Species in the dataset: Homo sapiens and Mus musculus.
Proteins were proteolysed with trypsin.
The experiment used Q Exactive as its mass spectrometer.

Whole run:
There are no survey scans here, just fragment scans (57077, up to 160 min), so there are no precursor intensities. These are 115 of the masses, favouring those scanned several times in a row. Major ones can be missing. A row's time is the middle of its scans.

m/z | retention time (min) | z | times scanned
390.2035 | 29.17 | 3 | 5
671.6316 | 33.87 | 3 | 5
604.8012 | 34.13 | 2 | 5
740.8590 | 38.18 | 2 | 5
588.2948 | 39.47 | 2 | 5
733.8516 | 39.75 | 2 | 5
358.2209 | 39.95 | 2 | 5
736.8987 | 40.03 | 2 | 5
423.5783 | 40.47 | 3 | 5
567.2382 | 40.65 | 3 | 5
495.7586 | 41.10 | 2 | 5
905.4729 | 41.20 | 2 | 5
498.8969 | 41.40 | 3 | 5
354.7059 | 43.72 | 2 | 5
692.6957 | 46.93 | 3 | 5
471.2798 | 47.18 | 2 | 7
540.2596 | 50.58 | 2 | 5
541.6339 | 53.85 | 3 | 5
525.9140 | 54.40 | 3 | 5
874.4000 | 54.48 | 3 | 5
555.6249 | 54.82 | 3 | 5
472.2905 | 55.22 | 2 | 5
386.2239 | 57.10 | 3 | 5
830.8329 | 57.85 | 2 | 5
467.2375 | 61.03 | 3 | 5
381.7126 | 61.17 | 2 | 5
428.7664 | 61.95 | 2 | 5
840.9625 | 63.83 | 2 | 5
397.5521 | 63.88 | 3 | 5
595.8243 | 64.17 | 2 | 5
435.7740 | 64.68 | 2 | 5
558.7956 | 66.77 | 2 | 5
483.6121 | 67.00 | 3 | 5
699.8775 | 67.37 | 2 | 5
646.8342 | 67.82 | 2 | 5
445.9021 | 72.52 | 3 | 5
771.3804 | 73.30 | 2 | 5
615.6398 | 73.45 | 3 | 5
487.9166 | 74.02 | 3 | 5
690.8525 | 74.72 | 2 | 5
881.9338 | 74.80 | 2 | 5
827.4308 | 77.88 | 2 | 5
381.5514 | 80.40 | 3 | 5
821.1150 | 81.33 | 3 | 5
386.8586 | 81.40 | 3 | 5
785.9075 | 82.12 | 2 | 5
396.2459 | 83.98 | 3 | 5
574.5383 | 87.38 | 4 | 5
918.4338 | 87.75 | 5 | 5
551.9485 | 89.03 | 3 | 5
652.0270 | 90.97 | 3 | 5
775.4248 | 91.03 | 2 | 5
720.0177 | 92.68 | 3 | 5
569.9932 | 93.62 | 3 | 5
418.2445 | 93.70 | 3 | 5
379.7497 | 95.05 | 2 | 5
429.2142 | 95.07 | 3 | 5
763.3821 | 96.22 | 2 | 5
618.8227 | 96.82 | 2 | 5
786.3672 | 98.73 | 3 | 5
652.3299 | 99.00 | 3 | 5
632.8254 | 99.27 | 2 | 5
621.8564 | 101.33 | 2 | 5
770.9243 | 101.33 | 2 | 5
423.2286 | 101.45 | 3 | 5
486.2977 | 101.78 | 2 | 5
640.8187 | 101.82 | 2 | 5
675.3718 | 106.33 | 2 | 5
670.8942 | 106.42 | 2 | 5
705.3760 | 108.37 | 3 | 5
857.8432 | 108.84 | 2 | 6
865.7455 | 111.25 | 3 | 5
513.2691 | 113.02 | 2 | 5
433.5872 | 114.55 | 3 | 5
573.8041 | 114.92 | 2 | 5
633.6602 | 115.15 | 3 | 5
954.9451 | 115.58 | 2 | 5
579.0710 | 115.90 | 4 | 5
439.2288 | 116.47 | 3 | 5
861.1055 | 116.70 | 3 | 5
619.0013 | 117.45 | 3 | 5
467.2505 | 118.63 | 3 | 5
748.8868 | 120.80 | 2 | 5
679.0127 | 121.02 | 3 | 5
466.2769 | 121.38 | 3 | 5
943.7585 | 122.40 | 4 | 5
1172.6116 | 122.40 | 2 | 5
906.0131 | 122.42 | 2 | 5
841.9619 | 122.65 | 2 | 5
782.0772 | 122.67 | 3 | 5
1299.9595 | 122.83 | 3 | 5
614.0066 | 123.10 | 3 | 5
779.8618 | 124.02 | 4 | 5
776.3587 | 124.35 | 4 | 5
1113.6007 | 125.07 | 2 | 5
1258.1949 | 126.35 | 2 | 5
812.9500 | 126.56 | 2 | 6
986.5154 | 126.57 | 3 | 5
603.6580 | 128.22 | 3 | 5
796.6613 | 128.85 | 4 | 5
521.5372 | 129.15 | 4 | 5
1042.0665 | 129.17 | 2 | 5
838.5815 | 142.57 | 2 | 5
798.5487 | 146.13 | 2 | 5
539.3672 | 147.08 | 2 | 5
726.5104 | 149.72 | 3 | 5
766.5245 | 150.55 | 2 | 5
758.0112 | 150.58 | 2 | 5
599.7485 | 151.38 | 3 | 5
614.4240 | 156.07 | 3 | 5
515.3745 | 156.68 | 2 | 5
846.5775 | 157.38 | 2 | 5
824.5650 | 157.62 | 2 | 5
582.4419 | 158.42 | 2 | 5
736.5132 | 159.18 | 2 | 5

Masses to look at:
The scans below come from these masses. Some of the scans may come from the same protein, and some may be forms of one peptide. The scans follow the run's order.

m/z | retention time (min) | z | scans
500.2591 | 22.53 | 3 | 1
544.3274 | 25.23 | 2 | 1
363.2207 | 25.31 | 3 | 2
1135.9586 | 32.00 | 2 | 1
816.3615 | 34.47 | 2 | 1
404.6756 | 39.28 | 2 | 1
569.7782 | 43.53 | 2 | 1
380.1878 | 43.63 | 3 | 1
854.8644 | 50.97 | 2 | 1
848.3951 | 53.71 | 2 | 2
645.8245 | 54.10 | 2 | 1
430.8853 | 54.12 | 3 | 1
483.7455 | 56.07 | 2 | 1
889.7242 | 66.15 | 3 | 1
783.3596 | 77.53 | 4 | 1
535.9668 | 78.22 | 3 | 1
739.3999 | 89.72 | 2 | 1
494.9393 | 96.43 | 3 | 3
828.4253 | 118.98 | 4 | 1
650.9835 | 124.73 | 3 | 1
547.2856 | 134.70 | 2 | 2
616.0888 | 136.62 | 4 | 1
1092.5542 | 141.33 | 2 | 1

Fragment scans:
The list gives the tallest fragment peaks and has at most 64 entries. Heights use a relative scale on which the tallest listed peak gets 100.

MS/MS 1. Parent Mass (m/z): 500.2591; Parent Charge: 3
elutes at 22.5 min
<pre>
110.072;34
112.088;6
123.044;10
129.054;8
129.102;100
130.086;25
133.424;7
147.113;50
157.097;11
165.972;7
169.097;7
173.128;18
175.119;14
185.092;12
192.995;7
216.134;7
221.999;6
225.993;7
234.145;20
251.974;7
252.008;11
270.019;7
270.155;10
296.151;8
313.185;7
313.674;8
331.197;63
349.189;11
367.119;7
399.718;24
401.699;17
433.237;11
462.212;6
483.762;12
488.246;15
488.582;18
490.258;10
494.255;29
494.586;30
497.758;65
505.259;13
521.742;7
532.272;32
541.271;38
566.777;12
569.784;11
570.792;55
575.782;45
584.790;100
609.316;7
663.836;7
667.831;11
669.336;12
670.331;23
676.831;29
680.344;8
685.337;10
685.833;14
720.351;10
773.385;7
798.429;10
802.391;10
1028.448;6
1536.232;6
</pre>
Explained peaks:
- y1, 147.113
- y2, 234.145
- y3, 331.197
- y5, 505.259
- y8, 802.391
- y8^2, 401.699
- b4^2, 270.155
- b5^2, 313.674
- b6^2, 349.189
- b8^2, 433.237
- b9^2, 497.758
- b10^2, 541.271
- b11^2, 584.790
- b13^2, 676.831
- y1-18, 129.102
- y1-17, 130.086
- y2-18, 216.134
- y3-18, 313.185
- y3-18^2, 157.097
- b5-17, 609.316
- b6-17, 680.344
- b10-18^2, 532.272
- b11-18^2, 575.782
- b13-18^2, 667.831
- p-18^3, 494.255
- p-17^3, 494.586
- int(AP), 169.097
- int(SP), 185.092
- imm. R-17, 112.088
Peptide call: RRPESAPAESSPSK [99%]
Source protein: Son of sevenless homolog 1 (SOS1, Q07889)

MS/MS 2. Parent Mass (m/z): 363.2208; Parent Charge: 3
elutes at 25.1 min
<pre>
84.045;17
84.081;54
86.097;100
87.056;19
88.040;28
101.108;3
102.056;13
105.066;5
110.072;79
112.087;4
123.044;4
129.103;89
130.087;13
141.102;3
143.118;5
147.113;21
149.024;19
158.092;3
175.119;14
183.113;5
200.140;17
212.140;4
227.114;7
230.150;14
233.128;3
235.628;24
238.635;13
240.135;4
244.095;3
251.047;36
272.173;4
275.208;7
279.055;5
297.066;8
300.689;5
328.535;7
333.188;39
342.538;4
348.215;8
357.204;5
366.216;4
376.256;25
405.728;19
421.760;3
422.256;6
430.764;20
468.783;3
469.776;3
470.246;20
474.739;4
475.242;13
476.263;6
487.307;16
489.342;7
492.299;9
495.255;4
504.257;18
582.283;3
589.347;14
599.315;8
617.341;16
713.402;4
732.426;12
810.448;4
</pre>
Explained peaks:
- y1, 147.113
- y2, 275.208
- y3, 376.256
- y4, 489.342
- y6, 732.426
- y7^2, 430.764
- y8^2, 487.307
- b5, 599.315
- y1-18, 129.103
- y1-17, 130.087
- y5-18^2, 300.689
- y7-18^2, 421.760
- a1, 87.056
- a2, 200.140
- imm. E-18, 84.045
- imm. K-17, 84.081
- imm. L/I, 86.097
- imm. K, 101.108
- imm. E, 102.056
Peptide call: NLKNEITKK [99%]
Source protein: Coatomer subunit alpha (COPA, P53621)

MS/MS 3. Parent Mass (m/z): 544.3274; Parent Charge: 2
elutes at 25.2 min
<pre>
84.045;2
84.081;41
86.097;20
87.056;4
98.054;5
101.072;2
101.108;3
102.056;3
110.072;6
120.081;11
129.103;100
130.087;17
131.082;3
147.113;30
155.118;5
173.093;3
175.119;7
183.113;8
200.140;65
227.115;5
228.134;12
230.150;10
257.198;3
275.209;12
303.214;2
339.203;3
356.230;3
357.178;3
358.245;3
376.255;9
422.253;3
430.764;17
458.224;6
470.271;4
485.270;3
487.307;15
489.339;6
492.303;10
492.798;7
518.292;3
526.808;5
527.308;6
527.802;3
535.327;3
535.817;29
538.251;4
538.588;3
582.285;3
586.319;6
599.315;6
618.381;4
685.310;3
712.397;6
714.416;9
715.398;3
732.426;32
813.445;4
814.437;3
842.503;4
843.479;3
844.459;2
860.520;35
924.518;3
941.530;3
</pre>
The same neutral mass as scan 2, in a different charge state and at about the same time. Shared peaks include scan 2's b5, y1, y2, y3, y4, y6, y7^2 and y8^2.
Explained peaks:
- y1, 147.113
- y2, 275.209
- y3, 376.255
- y4, 489.339
- y5, 618.381
- y6, 732.426
- y7, 860.520
- y7^2, 430.764
- y8^2, 487.307
- b2, 228.134
- b3, 356.230
- b4, 470.271
- b5, 599.315
- b6, 712.397
- b7, 813.445
- y1-18, 129.103
- y1-17, 130.087
- y2-18, 257.198
- y3-18, 358.245
- y6-18, 714.416
- y6-17, 715.398
- y7-18, 842.503
- y7-17^2, 422.253
- b3-17, 339.203
- b5-17, 582.285
- b8-17, 924.518
- a1, 87.056
- a2, 200.140
- p-18^2, 535.327
- p-17^2, 535.817
- int(TK), 230.150
- int(NEI), 357.178
- int(NEIT), 458.224
- int(LKNE), 485.270
- imm. E-18, 84.045
- imm. K-17, 84.081
- imm. L/I, 86.097
- imm. K, 101.108
- imm. E, 102.056
Peptide call: NLKNEITKK [99%]
Source protein: Coatomer subunit alpha (COPA, P53621)

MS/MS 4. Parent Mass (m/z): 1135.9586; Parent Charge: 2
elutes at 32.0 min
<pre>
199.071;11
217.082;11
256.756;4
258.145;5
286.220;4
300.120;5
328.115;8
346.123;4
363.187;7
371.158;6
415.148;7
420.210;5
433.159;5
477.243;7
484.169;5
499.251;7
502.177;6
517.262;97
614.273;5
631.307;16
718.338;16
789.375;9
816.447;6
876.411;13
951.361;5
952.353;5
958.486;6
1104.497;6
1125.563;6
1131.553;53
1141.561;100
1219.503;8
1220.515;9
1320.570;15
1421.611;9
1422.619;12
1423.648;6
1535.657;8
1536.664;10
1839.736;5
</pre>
Explained peaks:
- y3, 363.187
- y4, 420.210
- y5, 517.262
- y6, 631.307
- y7, 718.338
- y8, 789.375
- y9, 876.411
- y11, 1104.497
- y13, 1320.570
- y14, 1421.611
- y15, 1535.657
- b2, 217.082
- b3, 346.123
- b4, 433.159
- b9, 951.361
- y2-18, 258.145
- y5-18, 499.251
- y6-17, 614.273
- b2-18, 199.071
- b3-18, 328.115
- b4-18, 415.148
- b5-18, 502.177
- int(PGSE), 371.158
- y14 13C, 1422.619
- y15 13C, 1536.664
Peptide call: DTESSSENTTDNNSASNPGSEK [99%]
Source protein: Trinucleotide repeat-containing gene 6B protein (TNRC6B, Q9UPQ9)

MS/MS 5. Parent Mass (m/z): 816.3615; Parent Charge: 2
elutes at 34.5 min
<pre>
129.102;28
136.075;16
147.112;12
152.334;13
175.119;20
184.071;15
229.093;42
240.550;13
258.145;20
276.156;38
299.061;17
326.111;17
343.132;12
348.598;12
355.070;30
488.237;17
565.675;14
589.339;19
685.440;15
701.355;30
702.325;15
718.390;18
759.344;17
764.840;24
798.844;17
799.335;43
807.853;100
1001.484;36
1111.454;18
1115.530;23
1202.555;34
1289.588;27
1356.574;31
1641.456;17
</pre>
Explained peaks:
- y1, 147.112
- y2, 276.156
- y4, 488.237
- y6, 701.355
- y9, 1001.484
- y10, 1115.530
- y11, 1202.555
- y12, 1289.588
- y13^2, 702.325
- y14^2, 759.344
- b2, 229.093
- b3, 343.132
- b13, 1356.574
- y1-18, 129.102
- y2-18, 258.145
- b3-17, 326.111
- p-17^2, 807.853
Peptide call: NNNSSNWGGGRPDEK [99%]
Source protein: Trinucleotide repeat-containing gene 6B protein (TNRC6B, Q9UPQ9)

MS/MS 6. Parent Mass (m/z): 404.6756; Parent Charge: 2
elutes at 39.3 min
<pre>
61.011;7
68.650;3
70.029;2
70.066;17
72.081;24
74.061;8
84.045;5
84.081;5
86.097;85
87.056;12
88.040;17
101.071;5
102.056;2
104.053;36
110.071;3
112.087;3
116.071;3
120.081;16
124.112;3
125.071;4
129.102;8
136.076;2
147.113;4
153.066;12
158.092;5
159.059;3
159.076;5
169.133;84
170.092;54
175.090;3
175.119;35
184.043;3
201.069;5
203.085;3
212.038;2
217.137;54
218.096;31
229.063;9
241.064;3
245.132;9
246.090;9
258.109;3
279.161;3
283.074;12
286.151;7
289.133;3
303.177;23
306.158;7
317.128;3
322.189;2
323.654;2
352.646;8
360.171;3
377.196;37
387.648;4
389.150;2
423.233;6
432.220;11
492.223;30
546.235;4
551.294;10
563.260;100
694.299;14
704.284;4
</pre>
Explained peaks:
- y1, 175.119
- y2, 306.158
- y3, 377.196
- y4, 492.223
- y5, 563.260
- y6, 694.299
- b2, 246.090
- b3, 317.128
- y1-17, 158.092
- y3-17, 360.171
- y5-17, 546.235
- b2-17, 229.063
- a1, 87.056
- a2, 218.096
- a3, 289.133
- int(ADA), 258.109
- int(MADA), 389.150
- imm. D, 88.040
- imm. M, 104.053
- imm. R-17, 112.087
Peptide call: NMADAMR [99%]
Source protein: ATP-citrate synthase (ACLY, P53396)

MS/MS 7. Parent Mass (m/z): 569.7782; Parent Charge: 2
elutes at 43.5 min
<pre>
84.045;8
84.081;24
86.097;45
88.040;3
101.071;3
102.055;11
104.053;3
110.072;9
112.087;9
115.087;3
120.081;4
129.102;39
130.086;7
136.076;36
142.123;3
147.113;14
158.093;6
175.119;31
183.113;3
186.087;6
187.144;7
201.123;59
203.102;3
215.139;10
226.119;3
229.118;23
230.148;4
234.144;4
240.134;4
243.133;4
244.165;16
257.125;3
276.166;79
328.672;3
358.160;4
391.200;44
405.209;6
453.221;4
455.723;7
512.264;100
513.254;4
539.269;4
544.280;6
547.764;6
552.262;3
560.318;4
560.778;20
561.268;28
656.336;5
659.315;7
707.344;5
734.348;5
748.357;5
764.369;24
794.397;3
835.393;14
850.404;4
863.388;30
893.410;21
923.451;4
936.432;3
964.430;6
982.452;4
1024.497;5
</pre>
Explained peaks:
- y1, 175.119
- y2, 276.166
- y3, 405.209
- y6^2, 391.200
- y7^2, 455.723
- y8^2, 512.264
- b2, 229.118
- b3, 358.160
- b6, 734.348
- b7, 863.388
- b8, 964.430
- y1-17, 158.093
- y4-17, 544.280
- y5-17, 707.344
- y6-17, 764.369
- y7-17, 893.410
- a1, 88.040
- a2, 201.123
- a7, 835.393
- p-17^2, 561.268
- int(LE-28), 215.139
- int(LE), 243.133
- imm. E-18, 84.045
- imm. L/I, 86.097
- imm. E, 102.055
- imm. R-17, 112.087
- imm. Y, 136.076
Peptide call: DLEGYRETR [99%]
Source protein: N-alpha-acetyltransferase 15, NatA auxiliary subunit (NAA15, Q9BXJ9) (or a close relative)

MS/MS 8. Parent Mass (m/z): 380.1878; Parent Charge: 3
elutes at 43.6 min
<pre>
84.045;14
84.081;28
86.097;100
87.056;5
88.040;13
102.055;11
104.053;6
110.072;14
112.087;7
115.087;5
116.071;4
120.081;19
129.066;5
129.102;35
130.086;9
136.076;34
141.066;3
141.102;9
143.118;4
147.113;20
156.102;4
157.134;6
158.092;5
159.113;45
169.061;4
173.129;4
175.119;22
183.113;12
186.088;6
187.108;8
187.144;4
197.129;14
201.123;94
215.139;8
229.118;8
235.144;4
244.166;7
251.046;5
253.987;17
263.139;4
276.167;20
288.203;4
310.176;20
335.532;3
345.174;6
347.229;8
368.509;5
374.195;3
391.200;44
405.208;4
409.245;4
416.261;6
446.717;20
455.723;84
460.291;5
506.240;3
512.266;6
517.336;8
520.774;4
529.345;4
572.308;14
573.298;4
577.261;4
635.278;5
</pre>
Same neutral mass as scan 7, in a different charge state and at about the same time. Recurring here: that scan's b2, y1, y2, y3, y6^2, y7^2 and y8^2.
Explained peaks:
- y1, 175.119
- y2, 276.167
- y3, 405.208
- y6^2, 391.200
- y7^2, 455.723
- y8^2, 512.266
- b2, 229.118
- y1-17, 158.092
- y7-18^2, 446.717
- a1, 88.040
- a2, 201.123
- imm. E-18, 84.045
- imm. L/I, 86.097
- imm. E, 102.055
- imm. R-17, 112.087
- imm. Y, 136.076
Peptide call: DLEGYRETR [99%]
Source protein: N-alpha-acetyltransferase 15, NatA auxiliary subunit (NAA15, Q9BXJ9) (or a close relative)

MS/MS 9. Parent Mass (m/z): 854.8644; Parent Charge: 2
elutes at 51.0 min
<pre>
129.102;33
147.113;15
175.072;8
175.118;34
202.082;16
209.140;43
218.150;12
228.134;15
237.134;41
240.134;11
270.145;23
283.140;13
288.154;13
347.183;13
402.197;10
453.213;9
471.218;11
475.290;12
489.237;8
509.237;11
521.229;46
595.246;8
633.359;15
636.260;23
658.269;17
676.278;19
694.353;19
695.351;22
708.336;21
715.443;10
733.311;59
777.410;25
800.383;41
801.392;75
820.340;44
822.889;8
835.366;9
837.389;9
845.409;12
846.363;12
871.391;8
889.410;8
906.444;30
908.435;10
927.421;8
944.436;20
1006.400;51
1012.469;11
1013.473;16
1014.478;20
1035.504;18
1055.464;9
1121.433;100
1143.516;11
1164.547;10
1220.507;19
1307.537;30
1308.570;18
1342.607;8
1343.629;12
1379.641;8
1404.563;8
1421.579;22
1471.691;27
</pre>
Explained peaks:
- y1, 175.118
- y5, 521.229
- y6, 636.260
- y7, 733.311
- y8, 820.340
- y10, 1006.400
- y11, 1121.433
- y12, 1220.507
- y13, 1307.537
- y14, 1421.579
- b2, 175.072
- b3, 288.154
- b4, 402.197
- b5, 489.237
- y14-17, 1404.563
- b3-18, 270.145
- b5-18, 471.218
- b9-18, 871.391
- b11-18, 1055.464
- p-17^2, 846.363
- int(NS), 202.082
- int(IN), 228.134
Peptide call: SSINSVDGESPN[Deamidated]GSSDR [99%]
Source protein: TBC1 domain family member 23 (TBC1D23, Q9NUY8)

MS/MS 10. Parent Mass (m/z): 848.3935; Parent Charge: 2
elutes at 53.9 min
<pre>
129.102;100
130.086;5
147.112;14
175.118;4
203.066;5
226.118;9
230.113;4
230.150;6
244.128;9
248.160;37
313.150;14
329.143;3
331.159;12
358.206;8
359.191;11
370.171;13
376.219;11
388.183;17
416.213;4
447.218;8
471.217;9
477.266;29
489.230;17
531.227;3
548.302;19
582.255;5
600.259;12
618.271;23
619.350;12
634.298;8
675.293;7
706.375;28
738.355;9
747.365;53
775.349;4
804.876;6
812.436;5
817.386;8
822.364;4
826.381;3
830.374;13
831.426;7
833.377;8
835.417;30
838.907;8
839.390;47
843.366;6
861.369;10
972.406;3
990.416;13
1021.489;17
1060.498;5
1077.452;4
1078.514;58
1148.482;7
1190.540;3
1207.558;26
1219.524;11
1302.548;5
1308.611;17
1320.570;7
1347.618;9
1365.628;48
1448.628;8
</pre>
Explained peaks:
- y1, 147.112
- y2, 248.160
- y3, 376.219
- y4, 477.266
- y5, 548.302
- y7, 706.375
- y8, 835.417
- y9, 1021.489
- y10, 1078.514
- y11, 1207.558
- y12, 1308.611
- y13, 1365.628
- y14^2, 747.365
- y15^2, 804.876
- b2, 203.066
- b3, 331.159
- b4, 388.183
- b5, 489.230
- b6, 618.271
- b7, 675.293
- b8, 861.369
- b9, 990.416
- b10, 1077.452
- b11, 1148.482
- b12, 1219.524
- b13, 1320.570
- b14, 1448.628
- b15^2, 775.349
- y1-18, 129.102
- y1-17, 130.086
- y2-18, 230.150
- y3-18, 358.206
- y3-17, 359.191
- y10-18, 1060.498
- y11-17, 1190.540
- y13-18, 1347.618
- y14-18^2, 738.355
- b3-18, 313.150
- b4-18, 370.171
- b5-18, 471.217
- b6-18, 600.259
- b8-18, 843.366
- b9-18, 972.406
- b13-18, 1302.548
- a8, 833.377
- p-18^2, 839.390
- int(TQ), 230.113
- int(DK), 244.128
- int(KGTE), 416.213
Peptide call: SDKGTEGWESAATQTK [99%]
Source protein: Trinucleotide repeat-containing gene 6B protein (TNRC6B, Q9UPQ9)

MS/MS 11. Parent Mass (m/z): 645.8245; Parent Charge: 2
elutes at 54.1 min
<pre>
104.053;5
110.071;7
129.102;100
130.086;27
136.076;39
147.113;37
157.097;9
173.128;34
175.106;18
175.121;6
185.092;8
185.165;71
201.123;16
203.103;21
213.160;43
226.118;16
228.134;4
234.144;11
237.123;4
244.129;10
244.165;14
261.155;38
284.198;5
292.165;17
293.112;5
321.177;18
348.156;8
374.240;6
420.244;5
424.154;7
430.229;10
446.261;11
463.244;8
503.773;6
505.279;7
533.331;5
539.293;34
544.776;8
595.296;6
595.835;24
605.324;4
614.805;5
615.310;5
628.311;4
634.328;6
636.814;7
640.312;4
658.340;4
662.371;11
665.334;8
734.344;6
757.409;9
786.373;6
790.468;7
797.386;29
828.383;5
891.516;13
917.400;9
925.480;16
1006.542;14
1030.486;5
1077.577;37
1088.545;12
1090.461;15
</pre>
Explained peaks:
- y1, 147.113
- y2, 261.155
- y3, 374.240
- y4, 505.279
- y5, 634.328
- y6, 797.386
- y7, 925.480
- y7^2, 463.244
- y8, 1088.545
- y8^2, 544.776
- y9^2, 595.296
- b2, 203.103
- b6, 786.373
- b7, 917.400
- b8, 1030.486
- y1-18, 129.102
- y1-17, 130.086
- y2-17, 244.129
- b2-18, 185.092
- b3-18, 348.156
- a2, 175.106
- p-18^2, 636.814
- int(YEM), 424.154
- imm. M, 104.053
- imm. Y, 136.076
Peptide call: TTYKYEMINK [99%]
Source protein: Eukaryotic translation initiation factor 3 subunit L (EIF3L, Q9Y262)
Likely interfering peptide: VLADTKELVSSK (2+, m/z 645.37): b2 213.160, y2 234.144, b3 284.198, y3 321.177, y4 420.244, y5 533.331, y6 662.371, b7 757.409, y7 790.468, y8 891.516, y9 1006.542, y10 1077.577

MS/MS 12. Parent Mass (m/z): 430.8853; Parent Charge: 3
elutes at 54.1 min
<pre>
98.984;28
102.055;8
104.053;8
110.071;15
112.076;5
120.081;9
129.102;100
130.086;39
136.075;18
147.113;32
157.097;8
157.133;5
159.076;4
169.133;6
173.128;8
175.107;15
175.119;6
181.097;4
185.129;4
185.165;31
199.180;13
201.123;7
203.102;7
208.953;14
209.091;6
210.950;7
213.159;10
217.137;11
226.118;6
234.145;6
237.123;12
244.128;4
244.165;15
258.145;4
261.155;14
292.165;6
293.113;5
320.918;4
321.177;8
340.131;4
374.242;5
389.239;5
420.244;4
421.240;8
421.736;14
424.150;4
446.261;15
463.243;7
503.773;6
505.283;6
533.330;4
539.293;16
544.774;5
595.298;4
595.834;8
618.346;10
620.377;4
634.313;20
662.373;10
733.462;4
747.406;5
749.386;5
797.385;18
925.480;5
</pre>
The same neutral mass as scan 11, in a different charge state and at about the same time. Shared peaks include scan 11's y2, y3, y4, y6, y7, y7^2, y8^2 and y9^2.
Explained peaks:
- y1, 147.113
- y2, 261.155
- y3, 374.242
- y4, 505.283
- y6, 797.385
- y7, 925.480
- y7^2, 463.243
- y8^2, 544.774
- y9^2, 595.298
- b2, 203.102
- y1-18, 129.102
- y1-17, 130.086
- y2-17, 244.128
- a2, 175.107
- int(YEM), 424.150
- imm. E, 102.055
- imm. M, 104.053
- imm. Y, 136.075
Peptide call: TTYKYEMINK [99%]
Source protein: Eukaryotic translation initiation factor 3 subunit L (EIF3L, Q9Y262)

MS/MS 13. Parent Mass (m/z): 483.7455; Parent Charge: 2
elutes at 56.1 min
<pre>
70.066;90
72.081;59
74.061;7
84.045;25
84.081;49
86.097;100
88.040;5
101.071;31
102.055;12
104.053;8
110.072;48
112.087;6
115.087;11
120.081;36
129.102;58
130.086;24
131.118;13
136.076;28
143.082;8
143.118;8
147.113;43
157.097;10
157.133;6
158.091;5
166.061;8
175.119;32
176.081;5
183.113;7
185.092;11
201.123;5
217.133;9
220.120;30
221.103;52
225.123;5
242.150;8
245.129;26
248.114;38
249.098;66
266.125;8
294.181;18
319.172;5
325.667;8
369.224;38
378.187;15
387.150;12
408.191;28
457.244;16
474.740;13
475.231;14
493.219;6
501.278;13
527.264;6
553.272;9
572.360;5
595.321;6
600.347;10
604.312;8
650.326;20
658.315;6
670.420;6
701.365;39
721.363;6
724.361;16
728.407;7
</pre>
Explained peaks:
- y1, 147.113
- y2, 294.181
- y3, 457.244
- y4, 604.312
- y5, 701.365
- b2, 266.125
- y1-18, 129.102
- y1-17, 130.086
- b2-18, 248.114
- b2-17, 249.098
- b4-17, 493.219
- a1, 101.071
- p-18^2, 474.740
- p-17^2, 475.231
- int(PFY), 408.191
- imm. P, 70.066
- imm. Q-17, 84.045
- imm. K-17, 84.081
- imm. H, 110.072
- imm. F, 120.081
- imm. Y, 136.076
Peptide call: QHPFYFK [99%]
Source protein: N-alpha-acetyltransferase 15, NatA auxiliary subunit (NAA15, Q9BXJ9)

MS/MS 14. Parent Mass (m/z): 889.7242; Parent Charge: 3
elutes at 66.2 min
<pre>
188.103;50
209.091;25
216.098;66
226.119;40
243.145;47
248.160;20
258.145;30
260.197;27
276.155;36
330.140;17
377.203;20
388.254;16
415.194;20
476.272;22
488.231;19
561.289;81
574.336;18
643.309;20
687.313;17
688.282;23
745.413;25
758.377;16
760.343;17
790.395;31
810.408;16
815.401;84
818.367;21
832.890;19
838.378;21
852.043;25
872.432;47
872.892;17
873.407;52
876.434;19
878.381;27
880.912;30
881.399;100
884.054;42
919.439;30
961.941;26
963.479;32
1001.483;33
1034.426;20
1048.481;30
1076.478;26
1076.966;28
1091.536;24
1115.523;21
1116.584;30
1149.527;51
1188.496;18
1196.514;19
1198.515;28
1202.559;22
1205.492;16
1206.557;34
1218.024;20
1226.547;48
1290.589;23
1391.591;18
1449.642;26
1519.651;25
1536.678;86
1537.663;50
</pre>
Against scan 5, this peptide measures about 1035.44 Da heavier. Shared peaks include scan 5's y2, y4, y9, y10 and y11.
Explained peaks:
- y2, 276.155
- y4, 488.231
- y7, 758.377
- y8, 815.401
- y9, 1001.483
- y10, 1115.523
- y11, 1202.559
- y17^2, 961.941
- y19^2, 1076.478
- y22^2, 1226.547
- b2, 216.098
- b4, 330.140
- b22^2, 1196.514
- y2-18, 258.145
- y22-17^2, 1218.024
- a2, 188.103
- p-17^3, 884.054
Peptide call: NTGGWNDYKNNNSSNWGGGRPDEK [90%]
Source protein: Trinucleotide repeat-containing gene 6B protein (TNRC6B, Q9UPQ9)
Likely interfering peptide: KKPFMLDEEGDTQTEETQPSETK (3+, m/z 890.09): y2 248.160, y3 377.203, y5 561.289, y7 790.395, y8 919.439, y9 1048.481, y10 1149.527

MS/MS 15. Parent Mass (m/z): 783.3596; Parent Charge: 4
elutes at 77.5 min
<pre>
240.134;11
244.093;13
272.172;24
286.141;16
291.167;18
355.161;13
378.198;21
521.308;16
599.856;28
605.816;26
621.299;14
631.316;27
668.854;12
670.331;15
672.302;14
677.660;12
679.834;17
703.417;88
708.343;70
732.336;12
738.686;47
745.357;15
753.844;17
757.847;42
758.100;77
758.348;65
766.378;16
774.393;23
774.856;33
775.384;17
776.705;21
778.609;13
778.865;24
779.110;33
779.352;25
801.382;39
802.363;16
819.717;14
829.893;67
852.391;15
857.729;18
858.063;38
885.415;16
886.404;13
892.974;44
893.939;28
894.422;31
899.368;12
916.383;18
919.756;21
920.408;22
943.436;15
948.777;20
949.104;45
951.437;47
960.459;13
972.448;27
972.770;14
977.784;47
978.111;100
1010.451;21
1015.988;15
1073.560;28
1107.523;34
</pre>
Explained peaks:
- y3, 291.167
- y4, 378.198
- y6, 621.299
- y9, 960.459
- y13^2, 679.834
- y14^2, 708.343
- y15^2, 801.382
- y16^2, 829.893
- y17^2, 893.939
- y18^2, 951.437
- y21^2, 1107.523
- y21^3, 738.686
- y22^3, 776.705
- y23^3, 819.717
- y24^3, 857.729
- y25^3, 919.756
- y26^3, 948.777
- y27^3, 977.784
- y28^4, 757.847
- b3, 286.141
- b8, 916.383
- b12^2, 672.302
- b16^2, 886.404
- y7-17, 732.336
- y9-17, 943.436
- y17-17^2, 885.415
- b4-18, 355.161
- b8-17, 899.368
- p-18^4, 778.609
- p-17^4, 778.865
- int(NE), 244.093
- y28^4 13C, 758.100
- y28^4 13C2, 758.348
- p-17^4 13C, 779.110
- y24^3 13C, 858.063
- y26^3 13C, 949.104
- y27^3 13C, 978.111
Peptide call: TPSSWNENPSKDQGWGGGRQPNQGWSSGK isolated at M+1 [98%]
Source protein: Trinucleotide repeat-containing gene 6B protein (TNRC6B, Q9UPQ9)

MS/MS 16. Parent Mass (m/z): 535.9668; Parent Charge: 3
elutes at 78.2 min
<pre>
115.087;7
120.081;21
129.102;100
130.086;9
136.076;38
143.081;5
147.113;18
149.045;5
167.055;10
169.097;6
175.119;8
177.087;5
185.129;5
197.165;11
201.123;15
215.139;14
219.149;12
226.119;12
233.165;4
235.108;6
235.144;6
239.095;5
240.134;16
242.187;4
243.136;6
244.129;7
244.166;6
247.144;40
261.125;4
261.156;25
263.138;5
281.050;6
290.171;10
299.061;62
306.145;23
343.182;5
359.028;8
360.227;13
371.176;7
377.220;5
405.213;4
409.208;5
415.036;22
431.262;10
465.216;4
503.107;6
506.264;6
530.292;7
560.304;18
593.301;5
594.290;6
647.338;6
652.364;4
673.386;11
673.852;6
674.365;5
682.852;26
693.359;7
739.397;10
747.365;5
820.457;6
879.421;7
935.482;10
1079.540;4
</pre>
Explained peaks:
- y1, 147.113
- y2, 261.156
- y3, 360.227
- y4, 431.262
- y5, 560.304
- y6, 673.386
- y7, 820.457
- y8, 935.482
- y11^2, 647.338
- y12^2, 682.852
- y13^2, 739.397
- b2, 242.187
- y1-18, 129.102
- y1-17, 130.086
- y2-17, 244.129
- y12-18^2, 673.852
- p-17^3, 530.292
- imm. F, 120.081
Peptide call: KIATEKDFLEAVNK [99%]
Source protein: 26S proteasome regulatory subunit 7 (PSMC2, P35998)

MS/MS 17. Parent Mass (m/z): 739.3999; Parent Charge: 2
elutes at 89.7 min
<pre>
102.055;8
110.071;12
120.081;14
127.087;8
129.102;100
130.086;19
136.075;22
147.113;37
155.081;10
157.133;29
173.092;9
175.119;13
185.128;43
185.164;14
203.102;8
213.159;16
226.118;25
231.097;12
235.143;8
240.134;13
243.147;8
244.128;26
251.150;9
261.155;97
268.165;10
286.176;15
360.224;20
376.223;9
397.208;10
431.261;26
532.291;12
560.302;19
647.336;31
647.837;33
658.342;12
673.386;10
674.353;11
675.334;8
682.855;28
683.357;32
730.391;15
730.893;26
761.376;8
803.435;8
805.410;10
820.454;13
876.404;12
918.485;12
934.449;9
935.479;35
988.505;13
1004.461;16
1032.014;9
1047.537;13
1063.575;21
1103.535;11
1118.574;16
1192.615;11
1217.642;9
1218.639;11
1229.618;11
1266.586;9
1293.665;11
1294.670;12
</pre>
Against scan 16, the neutral mass is about 128.09 Da lighter. The peaks in common include that scan's y3, y4, y5, y6, y7, y8, y11^2 and y12^2.
Explained peaks:
- y1, 147.113
- y2, 261.155
- y3, 360.224
- y4, 431.261
- y5, 560.302
- y6, 673.386
- y7, 820.454
- y8, 935.479
- y9, 1063.575
- y9^2, 532.291
- y10, 1192.615
- y11, 1293.665
- y11^2, 647.336
- y12^2, 682.855
- b2, 185.128
- b3, 286.176
- b6, 658.342
- b7, 805.410
- b8, 918.485
- b9, 1047.537
- b10, 1118.574
- b11, 1217.642
- y1-18, 129.102
- y1-17, 130.086
- y2-17, 244.128
- y7-17, 803.435
- b3-18, 268.165
- b4-18, 397.208
- a2, 157.133
- p-18^2, 730.391
- int(AT-18), 155.081
- int(AT), 173.092
- int(TE-28), 203.102
- int(TE), 231.097
- imm. E, 102.055
- imm. F, 120.081
- y11^2 13C, 647.837
- y12^2 13C, 683.357
- p-18^2 13C, 730.893
- b11 13C, 1218.639
- y11 13C, 1294.670
Peptide call: IATEKDFLEAVNK [99%]
Source protein: 26S proteasome regulatory subunit 7 (PSMC2, P35998)

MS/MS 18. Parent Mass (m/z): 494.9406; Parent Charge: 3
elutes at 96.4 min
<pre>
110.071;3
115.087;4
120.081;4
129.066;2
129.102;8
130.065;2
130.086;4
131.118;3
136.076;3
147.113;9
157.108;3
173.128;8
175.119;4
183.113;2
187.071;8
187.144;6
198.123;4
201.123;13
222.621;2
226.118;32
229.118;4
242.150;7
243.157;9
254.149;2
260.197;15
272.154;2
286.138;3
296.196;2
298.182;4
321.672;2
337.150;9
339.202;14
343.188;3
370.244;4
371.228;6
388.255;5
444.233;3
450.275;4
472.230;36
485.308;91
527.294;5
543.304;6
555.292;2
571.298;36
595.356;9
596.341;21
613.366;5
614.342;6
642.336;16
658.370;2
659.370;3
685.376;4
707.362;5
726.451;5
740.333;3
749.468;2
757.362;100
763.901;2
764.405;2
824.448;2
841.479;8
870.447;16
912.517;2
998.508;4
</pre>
Explained peaks:
- y1, 147.113
- y2, 260.197
- y3, 388.255
- y4, 485.308
- y4^2, 243.157
- y5, 613.366
- y6, 726.451
- y7, 841.479
- y8, 912.517
- b2, 343.188
- b3, 472.230
- b4, 571.298
- b5, 642.336
- b5^2, 321.672
- b6, 757.362
- b7, 870.447
- b8, 998.508
- y1-18, 129.102
- y1-17, 130.086
- y3-18, 370.244
- y3-17, 371.228
- y5-17, 596.341
- y7-17, 824.448
- b6-17, 740.333
- a3, 444.233
- a4, 543.304
- a5, 614.342
- int(AD), 187.071
- int(QP-28), 198.123
- int(EV-28), 201.123
- int(QP), 226.118
- int(EV), 229.118
- int(LQ), 242.150
- int(VAD), 286.138
- int(LQP), 339.202
Peptide call: RWEVADLQPQLK [99%]
Source protein: Cytochrome b-c1 complex subunit 2, mitochondrial (UQCRC2, P22695)

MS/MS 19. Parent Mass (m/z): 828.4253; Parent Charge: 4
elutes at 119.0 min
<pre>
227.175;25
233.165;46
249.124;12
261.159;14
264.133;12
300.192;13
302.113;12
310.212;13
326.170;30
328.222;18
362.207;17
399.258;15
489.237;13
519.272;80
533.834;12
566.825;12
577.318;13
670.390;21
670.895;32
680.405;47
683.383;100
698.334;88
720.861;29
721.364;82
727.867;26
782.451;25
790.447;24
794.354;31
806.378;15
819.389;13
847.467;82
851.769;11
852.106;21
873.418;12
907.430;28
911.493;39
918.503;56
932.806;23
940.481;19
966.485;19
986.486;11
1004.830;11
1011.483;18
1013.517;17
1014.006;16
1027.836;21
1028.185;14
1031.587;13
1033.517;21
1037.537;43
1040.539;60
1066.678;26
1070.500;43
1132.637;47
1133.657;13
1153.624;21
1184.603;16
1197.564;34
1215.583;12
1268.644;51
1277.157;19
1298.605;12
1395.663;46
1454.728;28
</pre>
Explained peaks:
- y6, 683.383
- y7, 782.451
- y8, 911.493
- y9, 1040.539
- y10, 1153.624
- y10^2, 577.318
- y11, 1268.644
- y12, 1454.728
- y12^2, 727.867
- y17^2, 1013.517
- y20^2, 1184.603
- y22^2, 1277.157
- y22^3, 851.769
- y24^3, 932.806
- y25^3, 966.485
- y27^3, 1033.517
- b3, 300.192
- int(EVP), 326.170
- y22^3 13C, 852.106
Peptide call: VLSNTGWGQTQIKQDTVWDIEEVPRPEGK [99%]
Source protein: Trinucleotide repeat-containing gene 6B protein (TNRC6B, Q9UPQ9)

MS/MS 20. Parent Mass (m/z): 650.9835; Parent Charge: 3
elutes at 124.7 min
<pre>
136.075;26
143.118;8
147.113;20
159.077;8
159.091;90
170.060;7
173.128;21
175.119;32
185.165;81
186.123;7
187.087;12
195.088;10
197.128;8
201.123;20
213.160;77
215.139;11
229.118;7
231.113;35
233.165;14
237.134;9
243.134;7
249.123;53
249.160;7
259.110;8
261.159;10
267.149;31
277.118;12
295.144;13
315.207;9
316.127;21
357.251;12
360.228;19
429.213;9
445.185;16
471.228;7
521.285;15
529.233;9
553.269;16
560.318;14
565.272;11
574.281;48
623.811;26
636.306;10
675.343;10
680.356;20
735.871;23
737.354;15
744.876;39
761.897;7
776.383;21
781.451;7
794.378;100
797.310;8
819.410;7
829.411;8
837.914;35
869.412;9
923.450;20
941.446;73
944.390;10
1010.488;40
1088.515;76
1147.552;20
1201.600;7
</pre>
Explained peaks:
- y1, 175.119
- y4, 560.318
- y5, 675.343
- y6, 776.383
- y7, 923.450
- y8, 1010.488
- y9, 1147.552
- y9^2, 574.281
- y10^2, 623.811
- y11^2, 680.356
- y12^2, 744.876
- y13^2, 837.914
- b2, 277.118
- b7, 941.446
- b7^2, 471.228
- y9-18^2, 565.272
- y12-18^2, 735.871
- y13-17^2, 829.411
- b2-18, 259.110
- b3-18, 445.185
- a2, 249.123
- int(IV-28), 185.165
- int(IV), 213.160
- int(EI-28), 215.139
- int(VH), 237.134
- int(EI), 243.134
- int(WE), 316.127
- int(WEI), 429.213
- imm. W, 159.091
Peptide call: EFWEIVHSFTDEQKR [99%]
Source protein: Ubiquitin-protein ligase E3A (UBE3A, Q05086)

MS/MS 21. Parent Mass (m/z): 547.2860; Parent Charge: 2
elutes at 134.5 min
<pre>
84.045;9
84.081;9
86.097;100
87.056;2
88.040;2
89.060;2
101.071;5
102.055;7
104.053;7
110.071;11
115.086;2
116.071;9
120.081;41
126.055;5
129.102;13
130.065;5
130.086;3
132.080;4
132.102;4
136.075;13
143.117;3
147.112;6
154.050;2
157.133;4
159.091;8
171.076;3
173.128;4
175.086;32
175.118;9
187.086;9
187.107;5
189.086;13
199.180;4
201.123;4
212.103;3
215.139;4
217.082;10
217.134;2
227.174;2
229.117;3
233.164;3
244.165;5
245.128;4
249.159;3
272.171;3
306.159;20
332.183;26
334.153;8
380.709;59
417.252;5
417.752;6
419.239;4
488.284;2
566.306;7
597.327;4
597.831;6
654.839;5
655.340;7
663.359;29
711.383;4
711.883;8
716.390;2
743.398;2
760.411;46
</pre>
Explained peaks:
- y1, 175.118
- y2, 272.171
- y3, 419.239
- y4, 566.306
- y5, 663.359
- y5^2, 332.183
- y6, 760.411
- y6^2, 380.709
- b2, 334.153
- a2, 306.159
- int(PF-28), 217.134
- int(PF), 245.128
- imm. F, 120.081
- imm. W, 159.091
Peptide call: FWPPFFPR [99%]
Source protein: Protein phosphatase 1 regulatory subunit 15B (PPP1R15B, Q5SWA1)

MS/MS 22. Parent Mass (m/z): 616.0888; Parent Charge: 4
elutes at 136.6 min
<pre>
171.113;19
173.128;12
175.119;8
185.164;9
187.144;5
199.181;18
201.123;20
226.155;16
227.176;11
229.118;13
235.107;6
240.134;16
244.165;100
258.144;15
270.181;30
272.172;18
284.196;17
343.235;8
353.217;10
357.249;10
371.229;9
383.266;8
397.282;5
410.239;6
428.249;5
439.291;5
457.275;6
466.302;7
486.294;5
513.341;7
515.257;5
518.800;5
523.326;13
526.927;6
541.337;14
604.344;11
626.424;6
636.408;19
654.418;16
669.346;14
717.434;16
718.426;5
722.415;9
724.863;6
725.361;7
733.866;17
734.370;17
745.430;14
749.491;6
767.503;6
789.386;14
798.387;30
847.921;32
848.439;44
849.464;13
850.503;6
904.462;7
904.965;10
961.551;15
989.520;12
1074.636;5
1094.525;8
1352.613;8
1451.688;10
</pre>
Explained peaks:
- y2, 244.165
- y3, 357.249
- y4, 486.294
- y6, 722.415
- y8^2, 518.800
- y11^2, 669.346
- y12^2, 733.866
- y13^2, 798.387
- y14^2, 847.921
- y15^2, 904.462
- y17^2, 989.520
- b2, 171.113
- b3, 258.144
- b4, 371.229
- b6, 541.337
- b7, 654.418
- b8, 767.503
- y2-18, 226.155
- y12-18^2, 724.863
- y13-18^2, 789.386
- b3-18, 240.134
- b4-18, 353.217
- b5-18, 466.302
- b6-18, 523.326
- b7-18, 636.408
- b8-18, 749.491
- a6, 513.341
- a7, 626.424
- int(SL-28), 173.128
- int(LI-28), 199.181
- int(SL), 201.123
- int(LI), 227.176
- int(VE), 229.118
- int(LIG), 284.196
- int(LIGL), 397.282
- y12-18^2 13C, 725.361
- y12^2 13C, 734.370
- y15^2 13C, 904.965
Peptide call: LGSLIGLIVEEGEDWKHVEIPK [99%]
Source protein: Pyruvate dehydrogenase protein X component, mitochondrial (PDHX, O00330)
Likely interfering peptide: GVLLMLFGGVPK (2+, m/z 615.87): b3 270.181, y3 343.235, b4 383.266, y5 457.275, y6 604.344, y9 961.551, y10 1074.636

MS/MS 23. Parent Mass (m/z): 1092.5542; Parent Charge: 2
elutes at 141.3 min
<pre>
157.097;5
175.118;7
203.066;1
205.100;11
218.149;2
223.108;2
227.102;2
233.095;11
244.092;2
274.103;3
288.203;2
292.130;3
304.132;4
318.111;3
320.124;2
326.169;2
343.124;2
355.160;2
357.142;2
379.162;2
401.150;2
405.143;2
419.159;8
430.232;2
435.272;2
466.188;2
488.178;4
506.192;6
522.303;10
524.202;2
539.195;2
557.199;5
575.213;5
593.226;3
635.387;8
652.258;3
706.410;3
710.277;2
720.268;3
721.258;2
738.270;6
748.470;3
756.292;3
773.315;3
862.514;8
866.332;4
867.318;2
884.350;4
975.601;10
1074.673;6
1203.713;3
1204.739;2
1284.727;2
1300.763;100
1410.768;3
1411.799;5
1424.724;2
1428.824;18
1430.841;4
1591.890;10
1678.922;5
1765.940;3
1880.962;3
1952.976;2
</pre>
Explained peaks:
- y1, 175.118
- y2, 288.203
- y3, 435.272
- y4, 522.303
- y5, 635.387
- y6, 748.470
- y7, 862.514
- y8, 975.601
- y9, 1074.673
- y10, 1203.713
- y11, 1300.763
- y12, 1428.824
- y13, 1591.890
- y14, 1678.922
- y15, 1765.940
- y16, 1880.962
- b2, 233.095
- b3, 304.132
- b4, 419.159
- b5, 506.192
- b6, 593.226
- b7, 756.292
- b8, 884.350
- y12-17, 1411.799
- y12-17^2, 706.410
- b4-18, 401.150
- b5-18, 488.178
- b6-18, 575.213
- b7-18, 738.270
- b8-18, 866.332
- b8-17, 867.318
- a2, 205.100
- int(DS), 203.066
- int(PE), 227.102
- int(ADS), 274.103
- int(YQ), 292.130
- int(MAD), 318.111
- int(PEV), 326.169
- int(QPE), 355.160
- int(SYQ), 379.162
- int(MADS), 405.143
Peptide call: TMADSSYQPEVLNILSFLR [99%]
Source protein: Fermitin family homolog 1 (FERMT1, Q9BQL6)

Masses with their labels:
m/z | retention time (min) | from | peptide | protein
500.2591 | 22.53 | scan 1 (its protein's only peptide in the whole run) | RRPESAPAESSPSK | SOS1 (rests on one peptide)
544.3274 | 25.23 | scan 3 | NLKNEITKK | COPA
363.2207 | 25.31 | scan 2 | NLKNEITKK | COPA
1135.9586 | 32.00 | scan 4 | DTESSSENTTDNNSASNPGSEK | TNRC6B
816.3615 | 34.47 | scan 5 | NNNSSNWGGGRPDEK | TNRC6B
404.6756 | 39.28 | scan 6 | NMADAMR | ACLY
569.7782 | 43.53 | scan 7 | DLEGYRETR | NAA15 (or a close relative)
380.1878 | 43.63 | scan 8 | DLEGYRETR | NAA15 (or a close relative)
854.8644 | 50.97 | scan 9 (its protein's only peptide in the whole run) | SSINSVDGESPN[Deamidated]GSSDR | TBC1D23 (rests on one peptide)
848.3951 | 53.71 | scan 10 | SDKGTEGWESAATQTK | TNRC6B
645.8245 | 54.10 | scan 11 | TTYKYEMINK | EIF3L
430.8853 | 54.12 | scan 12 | TTYKYEMINK | EIF3L
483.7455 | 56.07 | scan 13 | QHPFYFK | NAA15
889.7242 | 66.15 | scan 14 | NTGGWNDYKNNNSSNWGGGRPDEK | TNRC6B
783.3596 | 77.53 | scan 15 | TPSSWNENPSKDQGWGGGRQPNQGWSSGK isolated at M+1 | TNRC6B
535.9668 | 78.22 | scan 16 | KIATEKDFLEAVNK | PSMC2
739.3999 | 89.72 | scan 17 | IATEKDFLEAVNK | PSMC2
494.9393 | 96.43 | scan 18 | RWEVADLQPQLK | UQCRC2
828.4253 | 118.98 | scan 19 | VLSNTGWGQTQIKQDTVWDIEEVPRPEGK | TNRC6B
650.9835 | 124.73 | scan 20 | EFWEIVHSFTDEQKR | UBE3A
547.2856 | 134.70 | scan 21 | FWPPFFPR | PPP1R15B
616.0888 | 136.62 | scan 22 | LGSLIGLIVEEGEDWKHVEIPK | PDHX
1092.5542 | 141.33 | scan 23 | TMADSSYQPEVLNILSFLR | FERMT1

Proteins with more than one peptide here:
- Scans 4, 5, 10, 14, 15 and 19: 6 peptides of Trinucleotide repeat-containing gene 6B protein (TNRC6B, Q9UPQ9). These scans cover residues 207-228, 617-661 and 694-746 of its 1833 residues.
- Scans 7, 8 and 13: 2 peptides of N-alpha-acetyltransferase 15, NatA auxiliary subunit (NAA15, Q9BXJ9). These scans cover residues 129-137 and 550-556 of its 866 residues. 1 of the peptides could also come from a close relative.
- Scans 16 and 17: 2 peptides of 26S proteasome regulatory subunit 7 (PSMC2, P35998). These scans cover residues 402-415 of its 433 residues.